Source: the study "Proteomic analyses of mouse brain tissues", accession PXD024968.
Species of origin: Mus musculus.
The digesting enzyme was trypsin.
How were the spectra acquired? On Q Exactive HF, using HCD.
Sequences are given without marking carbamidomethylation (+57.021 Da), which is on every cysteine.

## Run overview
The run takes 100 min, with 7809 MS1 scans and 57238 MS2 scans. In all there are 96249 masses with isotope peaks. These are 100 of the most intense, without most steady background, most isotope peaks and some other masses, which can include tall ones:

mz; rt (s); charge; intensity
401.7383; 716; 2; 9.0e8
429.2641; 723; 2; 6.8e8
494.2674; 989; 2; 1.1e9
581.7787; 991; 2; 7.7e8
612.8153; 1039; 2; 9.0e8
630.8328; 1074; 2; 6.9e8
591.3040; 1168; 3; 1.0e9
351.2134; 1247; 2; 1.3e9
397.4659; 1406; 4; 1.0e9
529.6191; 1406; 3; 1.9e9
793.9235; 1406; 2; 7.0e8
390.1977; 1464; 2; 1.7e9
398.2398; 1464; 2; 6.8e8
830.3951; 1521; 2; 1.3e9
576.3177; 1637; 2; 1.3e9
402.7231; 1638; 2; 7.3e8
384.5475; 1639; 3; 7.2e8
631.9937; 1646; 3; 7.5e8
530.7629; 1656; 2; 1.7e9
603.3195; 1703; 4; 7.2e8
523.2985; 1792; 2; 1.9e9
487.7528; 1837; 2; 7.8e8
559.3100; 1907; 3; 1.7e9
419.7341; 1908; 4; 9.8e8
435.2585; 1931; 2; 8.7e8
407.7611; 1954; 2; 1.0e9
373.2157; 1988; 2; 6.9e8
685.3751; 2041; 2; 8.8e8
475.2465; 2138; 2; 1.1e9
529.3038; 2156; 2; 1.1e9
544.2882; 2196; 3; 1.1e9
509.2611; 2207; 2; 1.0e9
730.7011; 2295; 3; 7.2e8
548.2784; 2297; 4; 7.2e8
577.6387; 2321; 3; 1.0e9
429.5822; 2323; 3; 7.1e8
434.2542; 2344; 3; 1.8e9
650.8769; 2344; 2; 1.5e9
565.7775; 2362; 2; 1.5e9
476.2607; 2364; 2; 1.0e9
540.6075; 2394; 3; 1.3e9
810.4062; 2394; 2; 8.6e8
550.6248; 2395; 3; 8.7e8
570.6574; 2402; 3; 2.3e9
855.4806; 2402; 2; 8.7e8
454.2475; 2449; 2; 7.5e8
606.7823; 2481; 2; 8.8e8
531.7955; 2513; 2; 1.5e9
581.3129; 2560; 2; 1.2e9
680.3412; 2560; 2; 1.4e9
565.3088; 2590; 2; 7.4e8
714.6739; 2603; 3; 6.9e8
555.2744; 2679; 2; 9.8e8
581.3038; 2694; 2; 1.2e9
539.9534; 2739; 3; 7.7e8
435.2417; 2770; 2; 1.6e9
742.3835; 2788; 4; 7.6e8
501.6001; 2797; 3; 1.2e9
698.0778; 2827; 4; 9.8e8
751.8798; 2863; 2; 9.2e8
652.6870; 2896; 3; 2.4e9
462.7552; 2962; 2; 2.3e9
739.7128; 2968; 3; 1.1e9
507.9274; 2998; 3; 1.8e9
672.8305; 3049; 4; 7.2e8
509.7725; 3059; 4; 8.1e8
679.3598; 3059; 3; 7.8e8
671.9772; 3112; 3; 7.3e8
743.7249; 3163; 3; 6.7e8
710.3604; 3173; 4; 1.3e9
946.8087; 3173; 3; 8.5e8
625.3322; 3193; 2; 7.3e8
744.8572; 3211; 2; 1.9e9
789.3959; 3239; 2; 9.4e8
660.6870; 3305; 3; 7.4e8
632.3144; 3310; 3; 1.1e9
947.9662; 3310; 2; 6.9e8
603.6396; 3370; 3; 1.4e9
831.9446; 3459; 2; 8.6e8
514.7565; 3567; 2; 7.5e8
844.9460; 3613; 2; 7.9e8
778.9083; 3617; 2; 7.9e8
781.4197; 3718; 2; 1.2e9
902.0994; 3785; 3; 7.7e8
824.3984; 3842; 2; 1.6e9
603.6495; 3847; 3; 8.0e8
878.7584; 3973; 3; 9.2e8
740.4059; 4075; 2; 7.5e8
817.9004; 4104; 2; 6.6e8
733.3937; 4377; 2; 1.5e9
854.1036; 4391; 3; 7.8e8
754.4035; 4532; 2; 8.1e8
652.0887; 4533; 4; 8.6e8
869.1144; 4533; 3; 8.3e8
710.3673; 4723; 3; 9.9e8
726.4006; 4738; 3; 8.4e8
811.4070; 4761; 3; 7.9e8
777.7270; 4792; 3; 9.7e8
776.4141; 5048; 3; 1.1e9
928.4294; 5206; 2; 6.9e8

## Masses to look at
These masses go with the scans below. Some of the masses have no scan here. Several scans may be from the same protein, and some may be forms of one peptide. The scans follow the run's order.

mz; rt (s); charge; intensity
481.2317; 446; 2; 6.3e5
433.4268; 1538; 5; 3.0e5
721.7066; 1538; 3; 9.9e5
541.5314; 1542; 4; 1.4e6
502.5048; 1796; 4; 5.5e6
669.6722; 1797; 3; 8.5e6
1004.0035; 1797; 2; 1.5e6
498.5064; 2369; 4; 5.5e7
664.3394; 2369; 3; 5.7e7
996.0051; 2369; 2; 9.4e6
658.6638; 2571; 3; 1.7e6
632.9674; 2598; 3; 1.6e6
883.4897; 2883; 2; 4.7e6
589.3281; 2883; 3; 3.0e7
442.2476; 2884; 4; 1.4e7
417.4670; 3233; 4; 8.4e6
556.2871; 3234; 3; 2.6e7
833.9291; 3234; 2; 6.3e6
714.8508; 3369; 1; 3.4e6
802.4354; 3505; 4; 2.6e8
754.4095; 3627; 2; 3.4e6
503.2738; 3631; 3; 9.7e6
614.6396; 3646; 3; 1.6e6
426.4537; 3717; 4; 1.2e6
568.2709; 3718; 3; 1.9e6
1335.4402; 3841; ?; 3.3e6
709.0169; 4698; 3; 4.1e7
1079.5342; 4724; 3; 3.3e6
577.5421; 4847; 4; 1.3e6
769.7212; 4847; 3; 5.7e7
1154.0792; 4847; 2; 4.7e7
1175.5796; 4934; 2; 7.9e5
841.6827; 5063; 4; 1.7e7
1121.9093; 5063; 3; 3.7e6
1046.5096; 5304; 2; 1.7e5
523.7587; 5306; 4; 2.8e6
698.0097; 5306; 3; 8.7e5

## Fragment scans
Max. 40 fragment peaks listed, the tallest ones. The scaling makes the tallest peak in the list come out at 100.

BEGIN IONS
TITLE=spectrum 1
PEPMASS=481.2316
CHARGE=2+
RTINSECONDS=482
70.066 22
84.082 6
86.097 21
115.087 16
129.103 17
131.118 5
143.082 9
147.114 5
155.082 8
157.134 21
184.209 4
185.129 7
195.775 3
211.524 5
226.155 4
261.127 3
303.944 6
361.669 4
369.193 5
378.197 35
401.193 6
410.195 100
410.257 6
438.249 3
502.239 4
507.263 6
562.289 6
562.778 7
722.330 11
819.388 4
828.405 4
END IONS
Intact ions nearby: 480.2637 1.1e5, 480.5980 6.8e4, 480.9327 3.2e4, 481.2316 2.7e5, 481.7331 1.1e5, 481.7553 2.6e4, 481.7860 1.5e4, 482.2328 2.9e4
Proposed peptide: AAPGYHM(ox)AK (confidence 99%)
Peak annotations:
- y1, 147.114
- y6, 722.330
- y6++, 361.669
- y7, 819.388
- y7++, 410.195
- b2, 143.082
- y1-H2O, 129.103
- y4-CH4SO, 438.249
- y7-CH4SO++, 378.197
- a2, 115.087
- int. PG, 155.082
- imm P, 70.066
- imm K-NH3, 84.082

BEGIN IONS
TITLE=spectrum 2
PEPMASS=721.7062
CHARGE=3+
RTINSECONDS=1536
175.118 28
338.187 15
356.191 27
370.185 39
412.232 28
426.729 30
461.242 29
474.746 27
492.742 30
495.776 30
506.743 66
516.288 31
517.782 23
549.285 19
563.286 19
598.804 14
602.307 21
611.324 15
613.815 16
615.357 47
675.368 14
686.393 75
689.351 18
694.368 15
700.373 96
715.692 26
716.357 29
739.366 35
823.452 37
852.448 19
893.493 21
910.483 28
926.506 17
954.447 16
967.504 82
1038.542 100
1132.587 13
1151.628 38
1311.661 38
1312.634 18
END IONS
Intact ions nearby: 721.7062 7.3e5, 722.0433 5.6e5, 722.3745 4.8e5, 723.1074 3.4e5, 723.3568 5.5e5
Proposed peptide: RINM(ox)AHLCIAGSHAVNGVAR (confidence 99%)
Peak annotations:
- y1, 175.118
- y5, 516.288
- y6, 615.357
- y7, 686.393
- y8, 823.452
- y8++, 412.232
- y9, 910.483
- y10, 967.504
- y11, 1038.542
- y12, 1151.628
- y13, 1311.661
- b5, 602.307
- b6, 739.366
- b6++, 370.185
- b7, 852.448
- b7++, 426.729
- b8++, 506.743
- b9++, 563.286
- b10++, 598.804
- b6-CH4SO, 675.368
- p-CH4SO+++, 700.373

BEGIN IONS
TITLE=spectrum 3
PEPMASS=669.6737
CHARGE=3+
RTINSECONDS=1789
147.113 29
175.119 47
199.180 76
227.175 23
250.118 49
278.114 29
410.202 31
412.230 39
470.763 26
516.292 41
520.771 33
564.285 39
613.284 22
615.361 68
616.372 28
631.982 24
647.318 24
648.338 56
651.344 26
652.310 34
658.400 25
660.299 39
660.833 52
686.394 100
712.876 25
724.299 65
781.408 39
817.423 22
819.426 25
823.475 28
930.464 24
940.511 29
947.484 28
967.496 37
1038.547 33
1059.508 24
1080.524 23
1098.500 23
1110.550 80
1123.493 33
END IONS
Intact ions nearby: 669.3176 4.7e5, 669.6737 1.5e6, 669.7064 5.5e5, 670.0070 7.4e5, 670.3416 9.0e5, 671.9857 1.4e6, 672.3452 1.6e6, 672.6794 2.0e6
Against scan 2, the neutral mass is about 156.10 Da lighter. The peaks in common include that scan's y1, y5, y6, y7, y8++, y10 and y11.
Proposed peptide: INM(ox)AHLCIAGSHAVNGVAR (confidence 99%)
Peak annotations:
- y1, 175.119
- y5, 516.292
- y6, 615.361
- y7, 686.394
- y8++, 412.230
- y10, 967.496
- y11, 1038.547
- y14++, 712.876
- y15++, 781.408
- y18+++, 631.982
- b12-H2O++, 652.310
- p-CH4SO+++, 648.338

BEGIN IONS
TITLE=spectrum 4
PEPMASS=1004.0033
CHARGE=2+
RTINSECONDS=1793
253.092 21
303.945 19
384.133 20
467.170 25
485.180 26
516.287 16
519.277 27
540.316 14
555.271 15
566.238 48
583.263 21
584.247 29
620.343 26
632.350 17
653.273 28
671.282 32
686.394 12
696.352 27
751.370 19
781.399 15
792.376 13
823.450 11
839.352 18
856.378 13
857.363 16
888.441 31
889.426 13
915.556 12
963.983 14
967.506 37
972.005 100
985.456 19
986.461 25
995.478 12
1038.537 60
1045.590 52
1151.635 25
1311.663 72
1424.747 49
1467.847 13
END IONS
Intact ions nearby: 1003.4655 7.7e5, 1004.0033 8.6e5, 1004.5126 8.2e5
The same neutral mass as scan 3, in a different charge state and at about the same time. Recurring here: that scan's y5, y7, y10, y11 and y15++.
Proposed peptide: INM(ox)AHLCIAGSHAVNGVAR (confidence 99%)
Peak annotations:
- y5, 516.287
- y7, 686.394
- y8, 823.450
- y10, 967.506
- y11, 1038.537
- y12, 1151.635
- y13, 1311.663
- y14, 1424.747
- y15++, 781.399
- b5, 583.263
- b6, 696.352
- b7, 856.378
- b5-NH3, 566.238
- b6-CH4SO, 632.350
- b7-CH4SO, 792.376
- b7-NH3, 839.352
- a5, 555.271
- p-CH4SO++, 972.005
- p-NH3++, 995.478

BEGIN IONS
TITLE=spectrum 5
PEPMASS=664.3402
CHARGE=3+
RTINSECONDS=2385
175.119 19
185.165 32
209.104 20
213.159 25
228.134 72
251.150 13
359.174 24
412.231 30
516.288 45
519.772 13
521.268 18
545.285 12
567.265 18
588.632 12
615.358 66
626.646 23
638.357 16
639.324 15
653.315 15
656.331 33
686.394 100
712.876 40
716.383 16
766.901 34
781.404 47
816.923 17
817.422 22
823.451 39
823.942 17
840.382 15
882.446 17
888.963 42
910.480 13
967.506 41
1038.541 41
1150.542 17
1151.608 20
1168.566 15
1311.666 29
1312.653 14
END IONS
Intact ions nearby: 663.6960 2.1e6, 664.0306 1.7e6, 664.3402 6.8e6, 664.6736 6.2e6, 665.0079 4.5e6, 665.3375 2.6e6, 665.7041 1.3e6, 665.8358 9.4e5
Relative to scan 4, the neutral mass is about 15.99 Da lighter. Shared peaks include scan 4's y5, y7, y8, y10, y11, y13 and y15++. Shifted by that mass: scan 4's b5 to 567.265, b7 to 840.382.
Proposed peptide: INMAHLCIAGSHAVNGVAR (confidence 99%)
Peak annotations:
- y1, 175.119
- y5, 516.288
- y6, 615.358
- y7, 686.394
- y8, 823.451
- y8++, 412.231
- y9, 910.480
- y10, 967.506
- y11, 1038.541
- y11++, 519.772
- y13, 1311.666
- y13++, 656.331
- y14++, 712.876
- y15++, 781.404
- y16++, 816.923
- y17++, 882.446
- y17+++, 588.632
- y18+++, 626.646
- b2, 228.134
- b3, 359.174
- b5, 567.265
- b7, 840.382
- b11, 1168.566
- b12++, 653.315
- b11-H2O, 1150.542
- int. AH, 209.104
- int. HL, 251.150
- y16++ isotope, 817.422

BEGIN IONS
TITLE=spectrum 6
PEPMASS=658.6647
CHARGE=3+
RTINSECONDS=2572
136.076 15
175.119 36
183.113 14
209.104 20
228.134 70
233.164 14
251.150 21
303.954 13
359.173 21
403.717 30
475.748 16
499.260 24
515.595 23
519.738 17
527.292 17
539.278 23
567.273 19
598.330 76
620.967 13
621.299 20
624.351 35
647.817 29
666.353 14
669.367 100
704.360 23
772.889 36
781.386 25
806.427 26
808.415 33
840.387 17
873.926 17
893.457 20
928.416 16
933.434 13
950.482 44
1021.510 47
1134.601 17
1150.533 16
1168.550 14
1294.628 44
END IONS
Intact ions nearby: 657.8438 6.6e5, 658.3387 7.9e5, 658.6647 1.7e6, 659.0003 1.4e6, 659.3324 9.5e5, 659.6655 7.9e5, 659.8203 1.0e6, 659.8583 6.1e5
Against scan 5, this peptide measures about 17.03 Da lighter. Shared peaks include that scan's b2, b3, b5, b7, b11 and y1. Moved by the same mass, divided by the ion's charge: scan 5's y5 to 499.260, y6 to 598.330, y7 to 669.367, y8 to 806.427, y8++ to 403.717.
Proposed peptide: INMAHLCIAGSHAVN(-nh3)GVAR (confidence 70%)
Peak annotations:
- y1, 175.119
- y5, 499.260
- y6, 598.330
- y7, 669.367
- y8, 806.427
- y8++, 403.717
- y9, 893.457
- y10, 950.482
- y10++, 475.748
- y11, 1021.510
- y12, 1134.601
- y13, 1294.628
- y13++, 647.817
- y14++, 704.360
- y15++, 772.889
- y16++, 808.415
- y17++, 873.926
- y18+++, 620.967
- b2, 228.134
- b3, 359.173
- b5, 567.273
- b7, 840.387
- b11, 1168.550
- b11-H2O, 1150.533
- a5, 539.278
- int. AH, 209.104
- int. HL, 251.150
- y18+++ isotope, 621.299

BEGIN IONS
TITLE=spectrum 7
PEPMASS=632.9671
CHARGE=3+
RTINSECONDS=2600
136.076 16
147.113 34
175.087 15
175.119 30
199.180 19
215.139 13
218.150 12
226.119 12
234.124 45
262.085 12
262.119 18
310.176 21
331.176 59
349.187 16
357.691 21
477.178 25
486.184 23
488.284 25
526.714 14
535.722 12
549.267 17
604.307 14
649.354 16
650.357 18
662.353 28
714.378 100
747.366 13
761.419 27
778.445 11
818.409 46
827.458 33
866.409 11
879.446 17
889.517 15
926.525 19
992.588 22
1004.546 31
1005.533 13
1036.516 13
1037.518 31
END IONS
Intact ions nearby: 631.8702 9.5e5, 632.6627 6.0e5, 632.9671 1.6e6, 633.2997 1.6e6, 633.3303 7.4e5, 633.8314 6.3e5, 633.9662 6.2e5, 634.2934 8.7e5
Proposed peptide: unknown

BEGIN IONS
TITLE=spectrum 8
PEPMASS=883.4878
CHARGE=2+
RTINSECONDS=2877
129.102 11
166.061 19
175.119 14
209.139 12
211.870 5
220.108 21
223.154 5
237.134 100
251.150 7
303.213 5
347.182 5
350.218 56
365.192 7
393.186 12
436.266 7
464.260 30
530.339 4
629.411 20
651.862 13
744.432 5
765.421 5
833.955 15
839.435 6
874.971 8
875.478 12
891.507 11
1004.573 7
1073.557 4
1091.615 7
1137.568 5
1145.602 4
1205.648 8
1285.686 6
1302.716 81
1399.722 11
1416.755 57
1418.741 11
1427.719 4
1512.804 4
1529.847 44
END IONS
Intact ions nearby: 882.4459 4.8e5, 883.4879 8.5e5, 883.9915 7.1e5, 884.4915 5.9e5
Proposed peptide: VHINPNSLFDVQVKR (confidence 99%)
Peak annotations:
- y1, 175.119
- y2, 303.213
- y4, 530.339
- y5, 629.411
- y6, 744.432
- y7, 891.507
- y9, 1091.615
- y10, 1205.648
- y11, 1302.716
- y11++, 651.862
- y12, 1416.755
- y13, 1529.847
- y13++, 765.421
- y14++, 833.955
- b2, 237.134
- b3, 350.218
- b4, 464.260
- b8, 875.478
- b10, 1137.568
- y11-NH3, 1285.686
- y12-NH3, 1399.722
- y13-NH3, 1512.804
- a2, 209.139
- a4, 436.266
- p-NH3++, 874.971
- int. HI-CO, 223.154
- int. HI, 251.150
- int. HIN, 365.192

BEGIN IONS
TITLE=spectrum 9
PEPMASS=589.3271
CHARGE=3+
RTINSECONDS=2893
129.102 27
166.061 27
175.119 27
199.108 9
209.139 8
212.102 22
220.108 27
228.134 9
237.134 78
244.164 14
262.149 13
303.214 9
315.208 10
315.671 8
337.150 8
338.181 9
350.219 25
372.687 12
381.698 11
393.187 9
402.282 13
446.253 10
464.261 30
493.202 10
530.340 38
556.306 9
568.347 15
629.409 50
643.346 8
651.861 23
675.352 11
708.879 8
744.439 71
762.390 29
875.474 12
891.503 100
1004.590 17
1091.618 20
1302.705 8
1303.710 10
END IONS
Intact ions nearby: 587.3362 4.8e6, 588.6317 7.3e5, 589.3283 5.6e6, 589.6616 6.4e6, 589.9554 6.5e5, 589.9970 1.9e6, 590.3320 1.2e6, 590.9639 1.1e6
The same neutral mass as scan 8, in a different charge state and at about the same time. Shared peaks include scan 8's y2, y4, y5, y6, y7, y9, y11 and y11++.
Proposed peptide: VHINPNSLFDVQVKR (confidence 99%)
Peak annotations:
- y1, 175.119
- y2, 303.214
- y3, 402.282
- y4, 530.340
- y5, 629.409
- y5++, 315.208
- y6, 744.439
- y7, 891.503
- y7++, 446.253
- y8, 1004.590
- y9, 1091.618
- y11, 1302.705
- y11++, 651.861
- y12++, 708.879
- y14+++, 556.306
- b2, 237.134
- b3, 350.219
- b4, 464.261
- b6, 675.352
- b6++, 338.181
- b7, 762.390
- b7++, 381.698
- b8, 875.474
- y11-NH3++, 643.346
- a2, 209.139
- int. NP, 212.102
- int. IN, 228.134
- y11 isotope, 1303.710

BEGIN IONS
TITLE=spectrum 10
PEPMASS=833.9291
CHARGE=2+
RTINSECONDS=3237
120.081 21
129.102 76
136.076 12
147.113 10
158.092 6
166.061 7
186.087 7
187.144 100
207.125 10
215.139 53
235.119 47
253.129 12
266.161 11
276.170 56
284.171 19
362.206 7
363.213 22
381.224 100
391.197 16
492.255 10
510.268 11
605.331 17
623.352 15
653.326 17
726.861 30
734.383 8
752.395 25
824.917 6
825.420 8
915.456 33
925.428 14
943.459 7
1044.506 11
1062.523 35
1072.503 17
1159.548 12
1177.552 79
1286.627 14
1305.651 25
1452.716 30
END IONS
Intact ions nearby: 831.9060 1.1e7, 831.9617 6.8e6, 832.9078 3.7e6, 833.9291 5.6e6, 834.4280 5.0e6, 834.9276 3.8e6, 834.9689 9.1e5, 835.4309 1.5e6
Proposed peptide: TIFKDFYELEPHK (confidence 99%)
Peak annotations:
- y1, 147.113
- y2, 284.171
- y3, 381.224
- y4, 510.268
- y5, 623.352
- y8, 1062.523
- y9, 1177.552
- y10, 1305.651
- y10++, 653.326
- y11, 1452.716
- y11++, 726.861
- b2, 215.139
- b3, 362.206
- b5, 605.331
- b6, 752.395
- b7, 915.456
- b8, 1044.506
- b10, 1286.627
- y1-H2O, 129.102
- y2-H2O, 266.161
- y3-H2O, 363.213
- y4-H2O, 492.255
- y9-H2O, 1159.548
- b6-H2O, 734.383
- a2, 187.144
- p-H2O++, 824.917
- p-NH3++, 825.420
- int. PH-CO, 207.125
- int. PH, 235.119
- int. FK, 276.170
- int. FKD, 391.197
- imm F, 120.081
- imm Y, 136.076

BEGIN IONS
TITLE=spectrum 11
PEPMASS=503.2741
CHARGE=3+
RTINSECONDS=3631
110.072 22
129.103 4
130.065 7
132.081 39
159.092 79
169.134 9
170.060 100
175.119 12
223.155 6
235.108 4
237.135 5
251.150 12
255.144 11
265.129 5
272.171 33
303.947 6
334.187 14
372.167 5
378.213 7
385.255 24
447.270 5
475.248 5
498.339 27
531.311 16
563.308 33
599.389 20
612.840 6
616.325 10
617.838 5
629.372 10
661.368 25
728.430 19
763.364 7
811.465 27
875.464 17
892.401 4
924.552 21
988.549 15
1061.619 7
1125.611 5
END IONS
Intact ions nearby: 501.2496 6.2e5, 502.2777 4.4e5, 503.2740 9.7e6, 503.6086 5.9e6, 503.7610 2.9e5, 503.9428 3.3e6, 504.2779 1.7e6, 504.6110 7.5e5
Proposed peptide: WPVHLM(ox)ETLLPR (confidence 99%)
Peak annotations:
- y1, 175.119
- y2, 272.171
- y3, 385.255
- y4, 498.339
- y5, 599.389
- y6, 728.430
- y7, 875.464
- y8, 988.549
- y9, 1125.611
- y9++, 563.308
- y10++, 612.840
- y11++, 661.368
- y2-NH3, 255.144
- y7-CH4SO, 811.465
- y8-CH4SO, 924.552
- y9-CH4SO++, 531.311
- y11-CH4SO++, 629.372
- int. HL-CO, 223.155
- int. VH, 237.135
- int. HL, 251.150
- int. PVH, 334.187
- int. PVHL, 447.270
- imm H, 110.072
- imm W, 159.092

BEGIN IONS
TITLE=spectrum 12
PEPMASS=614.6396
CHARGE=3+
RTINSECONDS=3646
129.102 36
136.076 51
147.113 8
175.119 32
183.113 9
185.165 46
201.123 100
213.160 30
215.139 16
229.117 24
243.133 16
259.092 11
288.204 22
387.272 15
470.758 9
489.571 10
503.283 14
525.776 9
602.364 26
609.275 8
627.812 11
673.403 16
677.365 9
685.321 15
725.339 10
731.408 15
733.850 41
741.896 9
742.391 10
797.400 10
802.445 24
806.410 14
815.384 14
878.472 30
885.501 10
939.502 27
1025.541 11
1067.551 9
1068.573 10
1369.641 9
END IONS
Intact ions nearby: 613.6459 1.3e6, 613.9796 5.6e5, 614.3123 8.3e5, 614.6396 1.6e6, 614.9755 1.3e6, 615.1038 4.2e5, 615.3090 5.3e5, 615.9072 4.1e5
Proposed peptide: VLYPN(deam)DNFFEGKELR (confidence 90%); alternatively VLYPNDN(deam)FFEGKELR (confidence 5%)
Peak annotations, taking the likeliest candidate:
- y1, 175.119
- y2, 288.204
- y5, 602.364
- y6, 731.408
- y7, 878.472
- y8, 1025.541
- y10++, 627.812
- y11, 1369.641
- y11++, 685.321
- y12++, 733.850
- y12+++, 489.571
- y13++, 815.384
- b2, 213.160
- y12-NH3++, 725.339
- a2, 185.165
- int. EL-CO, 215.139
- int. EL, 243.133
- imm Y, 136.076

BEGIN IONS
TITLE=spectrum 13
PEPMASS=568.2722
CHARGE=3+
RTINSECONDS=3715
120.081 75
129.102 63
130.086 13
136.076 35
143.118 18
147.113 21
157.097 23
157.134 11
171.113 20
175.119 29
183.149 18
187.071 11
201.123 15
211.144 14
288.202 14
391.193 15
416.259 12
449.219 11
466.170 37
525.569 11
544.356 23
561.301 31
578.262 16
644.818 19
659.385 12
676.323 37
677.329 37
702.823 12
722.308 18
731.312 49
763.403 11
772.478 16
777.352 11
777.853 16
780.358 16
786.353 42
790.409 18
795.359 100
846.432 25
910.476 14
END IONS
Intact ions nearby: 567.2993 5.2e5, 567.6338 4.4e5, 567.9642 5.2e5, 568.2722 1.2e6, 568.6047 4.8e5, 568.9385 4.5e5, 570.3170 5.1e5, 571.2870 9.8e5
Proposed peptide: IGEDYISDLDQLRK and a potassium ion in place of a proton (+37.956 Da), position not fixed by the fragments (confidence 90%)
Peak annotations:
- y1, 147.113
- y4, 544.356
- y5, 659.385
- y6, 772.478
- y10++, 644.818
- y13++, 795.359
- b2, 171.113
- y1-H2O, 129.102
- y1-NH3, 130.086
- y13-H2O++, 786.353
- a2, 143.118
- imm Y, 136.076

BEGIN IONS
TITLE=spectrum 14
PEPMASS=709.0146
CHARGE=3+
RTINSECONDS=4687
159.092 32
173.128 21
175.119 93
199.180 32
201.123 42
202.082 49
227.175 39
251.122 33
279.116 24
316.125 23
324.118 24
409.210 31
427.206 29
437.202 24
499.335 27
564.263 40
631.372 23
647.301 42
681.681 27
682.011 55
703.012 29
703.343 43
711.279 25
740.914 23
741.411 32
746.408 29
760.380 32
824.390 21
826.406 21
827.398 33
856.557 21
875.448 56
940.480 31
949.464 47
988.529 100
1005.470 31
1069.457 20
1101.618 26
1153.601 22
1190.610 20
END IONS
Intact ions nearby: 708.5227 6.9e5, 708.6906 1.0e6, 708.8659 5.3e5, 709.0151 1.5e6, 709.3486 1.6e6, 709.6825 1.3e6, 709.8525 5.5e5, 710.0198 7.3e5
Proposed peptide: QPDLFKDIVNMLM(ox)HHDR (confidence 80%); alternatively QPDLFKDIVNM(ox)LMHHDR (confidence 10%)
Peak annotations, taking the likeliest candidate:
- y1, 175.119
- y3, 427.206
- y4, 564.263
- y6, 824.390
- y8, 1069.457
- y5-CH4SO, 647.301
- y8-CH4SO, 1005.470
- b3-NH3, 324.118
- b4-NH3, 437.202
- b7-H2O, 826.406
- b7-NH3, 827.398
- b8-NH3, 940.480
- b10-NH3, 1153.601
- p-H2O+++, 703.012
- p-NH3+++, 703.343

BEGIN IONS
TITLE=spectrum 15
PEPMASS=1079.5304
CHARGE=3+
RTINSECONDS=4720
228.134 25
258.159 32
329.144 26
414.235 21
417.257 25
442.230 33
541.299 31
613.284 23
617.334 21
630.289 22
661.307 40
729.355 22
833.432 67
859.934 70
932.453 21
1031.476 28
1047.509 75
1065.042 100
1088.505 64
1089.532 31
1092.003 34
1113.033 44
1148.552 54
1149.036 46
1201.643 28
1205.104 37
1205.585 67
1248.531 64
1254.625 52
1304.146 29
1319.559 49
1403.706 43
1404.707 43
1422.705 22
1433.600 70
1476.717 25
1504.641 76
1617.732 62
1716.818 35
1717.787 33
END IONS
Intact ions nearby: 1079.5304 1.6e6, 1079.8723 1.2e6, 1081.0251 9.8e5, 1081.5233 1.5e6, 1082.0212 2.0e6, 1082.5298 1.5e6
Proposed peptide: WVDTQVVLAMPYDTPVPGYRN(deam)NVVNTMR (confidence 75%); alternatively WVDTQVVLAMPYDTPVPGYRNN(deam)VVNTMR (confidence 5%); alternatively WVDTQVVLAMPYDTPVPGYRNNVVN(deam)TMR (confidence 5%)
Peak annotations, taking the likeliest candidate:
- y7, 833.432
- y15++, 859.934
- y18++, 1047.509
- y19++, 1113.033
- y20++, 1148.552
- y21++, 1205.104
- y22++, 1254.625
- y23++, 1304.146
- b5, 630.289
- b6, 729.355
- b12, 1403.706
- b15, 1716.818
- a2, 258.159
- int. N(deam)NV, 329.144
- int. VVNT, 414.235
- b12 isotope, 1404.707

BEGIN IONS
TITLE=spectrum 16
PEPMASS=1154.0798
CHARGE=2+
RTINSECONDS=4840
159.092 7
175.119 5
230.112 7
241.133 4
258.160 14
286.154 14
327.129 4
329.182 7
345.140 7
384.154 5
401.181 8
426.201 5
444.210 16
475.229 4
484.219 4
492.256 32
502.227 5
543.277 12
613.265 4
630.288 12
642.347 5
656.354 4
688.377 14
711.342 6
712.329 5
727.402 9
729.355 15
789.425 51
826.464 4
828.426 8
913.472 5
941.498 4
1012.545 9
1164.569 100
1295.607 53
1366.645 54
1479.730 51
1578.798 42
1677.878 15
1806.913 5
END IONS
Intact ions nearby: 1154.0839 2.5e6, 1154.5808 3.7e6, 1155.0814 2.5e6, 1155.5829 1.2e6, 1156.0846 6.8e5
Proposed peptide: WVDTQVVLAMPYDTPVPGYR (confidence 99%)
Peak annotations:
- y1, 175.119
- y4, 492.256
- y6, 688.377
- y7, 789.425
- y10, 1164.569
- y11, 1295.607
- y12, 1366.645
- y13, 1479.730
- y14, 1578.798
- y15, 1677.878
- b2, 286.154
- b3, 401.181
- b4, 502.227
- b5, 630.288
- b6, 729.355
- b7, 828.426
- b9, 1012.545
- y4-NH3, 475.229
- b4-H2O, 484.219
- b5-NH3, 613.265
- b6-H2O, 711.342
- b6-NH3, 712.329
- a2, 258.160
- int. TQ, 230.112
- int. DTQ-H2O, 327.129
- int. TQV, 329.182
- int. DTQ, 345.140
- int. VDTQ, 444.210
- imm W, 159.092

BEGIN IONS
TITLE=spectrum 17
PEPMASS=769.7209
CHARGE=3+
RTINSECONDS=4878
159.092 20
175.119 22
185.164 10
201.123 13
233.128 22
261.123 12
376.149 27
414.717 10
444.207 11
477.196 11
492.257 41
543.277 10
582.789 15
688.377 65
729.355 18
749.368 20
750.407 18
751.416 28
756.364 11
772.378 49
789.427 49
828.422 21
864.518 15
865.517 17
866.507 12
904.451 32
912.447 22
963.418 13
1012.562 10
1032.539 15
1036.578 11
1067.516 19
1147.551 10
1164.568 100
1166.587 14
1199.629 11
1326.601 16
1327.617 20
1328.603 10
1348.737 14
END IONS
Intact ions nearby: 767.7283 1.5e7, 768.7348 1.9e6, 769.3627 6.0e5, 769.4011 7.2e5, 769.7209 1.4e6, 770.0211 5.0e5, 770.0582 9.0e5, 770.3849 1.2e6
The same neutral mass as scan 16, at another charge. Recurring here: scan 16's b6, b7, y1, y4, y6, y7 and y10.
Proposed peptide: WVDTQVVLAMPYDTPVPGYR (confidence 99%)
Peak annotations:
- y1, 175.119
- y4, 492.257
- y6, 688.377
- y7, 789.427
- y8, 904.451
- y9, 1067.516
- y10, 1164.568
- y10++, 582.789
- b6, 729.355
- b7, 828.422
- y10-NH3, 1147.551
- int. PY-CO, 233.128
- int. PY, 261.123
- int. PYD, 376.149
- int. VDTQ, 444.207
- int. PYDT, 477.196
- imm W, 159.092

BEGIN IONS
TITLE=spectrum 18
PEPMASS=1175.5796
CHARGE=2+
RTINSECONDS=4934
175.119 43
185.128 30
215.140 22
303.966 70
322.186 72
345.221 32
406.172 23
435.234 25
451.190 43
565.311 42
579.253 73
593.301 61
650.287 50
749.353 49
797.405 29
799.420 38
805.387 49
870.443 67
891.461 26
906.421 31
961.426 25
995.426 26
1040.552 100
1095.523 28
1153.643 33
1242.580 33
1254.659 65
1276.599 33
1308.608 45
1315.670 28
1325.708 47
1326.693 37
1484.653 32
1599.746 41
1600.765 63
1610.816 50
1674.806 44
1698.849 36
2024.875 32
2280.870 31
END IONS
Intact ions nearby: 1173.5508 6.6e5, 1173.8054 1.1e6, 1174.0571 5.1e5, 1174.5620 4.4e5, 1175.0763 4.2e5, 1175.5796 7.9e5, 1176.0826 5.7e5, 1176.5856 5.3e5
Proposed peptide: LAACFLDSM(ox)ATLGLAAYGYGIR (confidence 99%)
Peak annotations:
- y1, 175.119
- y3, 345.221
- y5, 565.311
- y7, 799.420
- y8, 870.443
- y10, 1040.552
- y11, 1153.643
- y12, 1254.659
- y13, 1325.708
- y16, 1674.806
- b2, 185.128
- y16-CH4SO, 1610.816

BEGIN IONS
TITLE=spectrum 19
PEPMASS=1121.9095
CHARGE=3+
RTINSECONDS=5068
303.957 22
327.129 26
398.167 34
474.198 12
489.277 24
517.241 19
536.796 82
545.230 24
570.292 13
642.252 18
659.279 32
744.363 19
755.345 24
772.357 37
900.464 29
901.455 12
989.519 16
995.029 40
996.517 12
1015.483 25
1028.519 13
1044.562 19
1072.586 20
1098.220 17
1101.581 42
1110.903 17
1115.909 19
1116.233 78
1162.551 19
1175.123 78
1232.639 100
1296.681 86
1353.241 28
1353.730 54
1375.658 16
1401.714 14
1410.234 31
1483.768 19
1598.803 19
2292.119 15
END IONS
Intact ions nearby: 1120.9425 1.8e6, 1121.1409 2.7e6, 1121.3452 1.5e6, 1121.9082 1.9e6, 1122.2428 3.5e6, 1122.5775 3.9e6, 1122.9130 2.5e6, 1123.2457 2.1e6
Proposed peptide: APNDFNLKDFNVGGYIQAVLDRNLAENISR (confidence 90%)
Peak annotations:
- y4, 489.277
- y9, 1072.586
- y9++, 536.796
- y18++, 995.029
- y19++, 1044.562
- y20++, 1101.581
- y21++, 1175.123
- y22++, 1232.639
- y23++, 1296.681
- y24++, 1353.241
- y25++, 1410.234
- y26++, 1483.768
- y29+++, 1098.220
- b4, 398.167
- b5, 545.230
- b6, 659.279
- b7, 772.357
- b8, 900.464
- b9, 1015.483
- b10, 1162.551
- b12, 1375.658
- b21, 2292.119
- y25-NH3++, 1401.714
- b6-NH3, 642.252
- b7-NH3, 755.345
- a5, 517.241
- a7, 744.363
- p-H2O+++, 1115.909
- p-NH3+++, 1116.233
- int. PND, 327.129
- int. PNDF, 474.198

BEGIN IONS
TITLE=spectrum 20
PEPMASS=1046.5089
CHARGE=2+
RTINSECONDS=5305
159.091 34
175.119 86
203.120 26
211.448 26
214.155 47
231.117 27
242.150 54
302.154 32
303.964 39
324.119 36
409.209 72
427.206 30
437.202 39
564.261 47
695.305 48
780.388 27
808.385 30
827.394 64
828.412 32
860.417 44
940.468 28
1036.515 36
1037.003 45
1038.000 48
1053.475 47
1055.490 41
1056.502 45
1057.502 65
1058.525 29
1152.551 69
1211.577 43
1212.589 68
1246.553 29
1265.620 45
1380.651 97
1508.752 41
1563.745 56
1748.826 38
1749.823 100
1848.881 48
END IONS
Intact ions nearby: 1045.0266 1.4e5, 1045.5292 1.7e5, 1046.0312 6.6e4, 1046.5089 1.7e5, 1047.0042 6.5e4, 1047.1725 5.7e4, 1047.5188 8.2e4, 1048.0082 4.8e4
Proposed peptide: (pyro)-QPDLFKDIVNMLMHHDR (confidence 99%)
Peak annotations:
- y1, 175.119
- y3, 427.206
- y4, 564.261
- y5, 695.305
- y6, 808.385
- y8, 1053.475
- y9, 1152.551
- y10, 1265.620
- y11, 1380.651
- y12, 1508.752
- y13++, 828.412
- b3, 324.119
- b4, 437.202
- b7, 827.394
- b8, 940.468
- a4, 409.209
- p-NH3++, 1038.000

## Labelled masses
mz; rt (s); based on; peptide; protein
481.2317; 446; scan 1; AAPGYHM(ox)AK; Pygm (or a close relative)
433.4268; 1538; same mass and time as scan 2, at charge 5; RINM(ox)AHLCIAGSHAVNGVAR; Pygm
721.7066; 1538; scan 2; RINM(ox)AHLCIAGSHAVNGVAR; Pygm
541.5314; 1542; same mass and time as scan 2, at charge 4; RINM(ox)AHLCIAGSHAVNGVAR; Pygm
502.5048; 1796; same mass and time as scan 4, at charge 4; INM(ox)AHLCIAGSHAVNGVAR; Pygm
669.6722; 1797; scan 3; INM(ox)AHLCIAGSHAVNGVAR; Pygm
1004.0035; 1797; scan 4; INM(ox)AHLCIAGSHAVNGVAR; Pygm
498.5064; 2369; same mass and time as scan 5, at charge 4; INMAHLCIAGSHAVNGVAR; Pygm
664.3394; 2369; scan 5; INMAHLCIAGSHAVNGVAR; Pygm
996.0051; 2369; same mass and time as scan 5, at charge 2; INMAHLCIAGSHAVNGVAR; Pygm
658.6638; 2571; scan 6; INMAHLCIAGSHAVN(-nh3)GVAR (uncertain); Pygm, if the peptide is right
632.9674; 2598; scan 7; unlabelled; -
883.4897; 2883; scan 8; VHINPNSLFDVQVKR; Pygm
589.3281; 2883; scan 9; VHINPNSLFDVQVKR; Pygm
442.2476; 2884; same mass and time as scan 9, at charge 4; VHINPNSLFDVQVKR; Pygm
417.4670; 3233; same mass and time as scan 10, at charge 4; TIFKDFYELEPHK; Pygm
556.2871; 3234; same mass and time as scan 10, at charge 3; TIFKDFYELEPHK; Pygm
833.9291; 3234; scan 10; TIFKDFYELEPHK; Pygm
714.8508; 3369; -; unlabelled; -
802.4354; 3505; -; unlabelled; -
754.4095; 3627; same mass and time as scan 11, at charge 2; WPVHLM(ox)ETLLPR; Pygm
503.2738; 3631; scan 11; WPVHLM(ox)ETLLPR; Pygm
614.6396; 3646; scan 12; VLYPN(deam)DNFFEGKELR (site uncertain); Pygm (or a close relative)
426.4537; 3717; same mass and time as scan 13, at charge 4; IGEDYISDLDQLRK plus a potassium ion in place of a proton (+37.956 Da), site not determined; Pygm
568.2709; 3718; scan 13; IGEDYISDLDQLRK + a potassium ion in place of a proton (+37.956 Da) (site open); Pygm
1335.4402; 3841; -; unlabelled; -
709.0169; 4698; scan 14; QPDLFKDIVNMLM(ox)HHDR (site uncertain); Pygm
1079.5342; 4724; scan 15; WVDTQVVLAMPYDTPVPGYRN(deam)NVVNTMR (site uncertain); Pygm
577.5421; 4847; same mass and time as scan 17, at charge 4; WVDTQVVLAMPYDTPVPGYR; Pygm
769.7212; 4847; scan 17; WVDTQVVLAMPYDTPVPGYR; Pygm
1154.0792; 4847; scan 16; WVDTQVVLAMPYDTPVPGYR; Pygm
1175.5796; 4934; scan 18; LAACFLDSM(ox)ATLGLAAYGYGIR; Pygm (or a close relative)
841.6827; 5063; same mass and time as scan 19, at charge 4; APNDFNLKDFNVGGYIQAVLDRNLAENISR; Pygm
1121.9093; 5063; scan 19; APNDFNLKDFNVGGYIQAVLDRNLAENISR; Pygm
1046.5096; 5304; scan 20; (pyro)-QPDLFKDIVNMLMHHDR; Pygm
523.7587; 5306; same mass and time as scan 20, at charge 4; (pyro)-QPDLFKDIVNMLMHHDR; Pygm
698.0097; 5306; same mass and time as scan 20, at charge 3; (pyro)-QPDLFKDIVNMLMHHDR; Pygm

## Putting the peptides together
- Scans 1, 2, 3, 4, 5, 8, 9, 10, 11, 12, 13, 14, 15, 16, 17, 18, 19 and 20: 13 peptides of Glycogen phosphorylase, muscle form (Pygm, Q9WUB3). These scans cover residues 140-161, 216-243, 249-293, 388-399, 439-458, 467-479, 508-521, 556-570, 610-618 and 755-771 of its 842 residues. 3 of the peptides could also come from a close relative. Scan 6 may belong here too.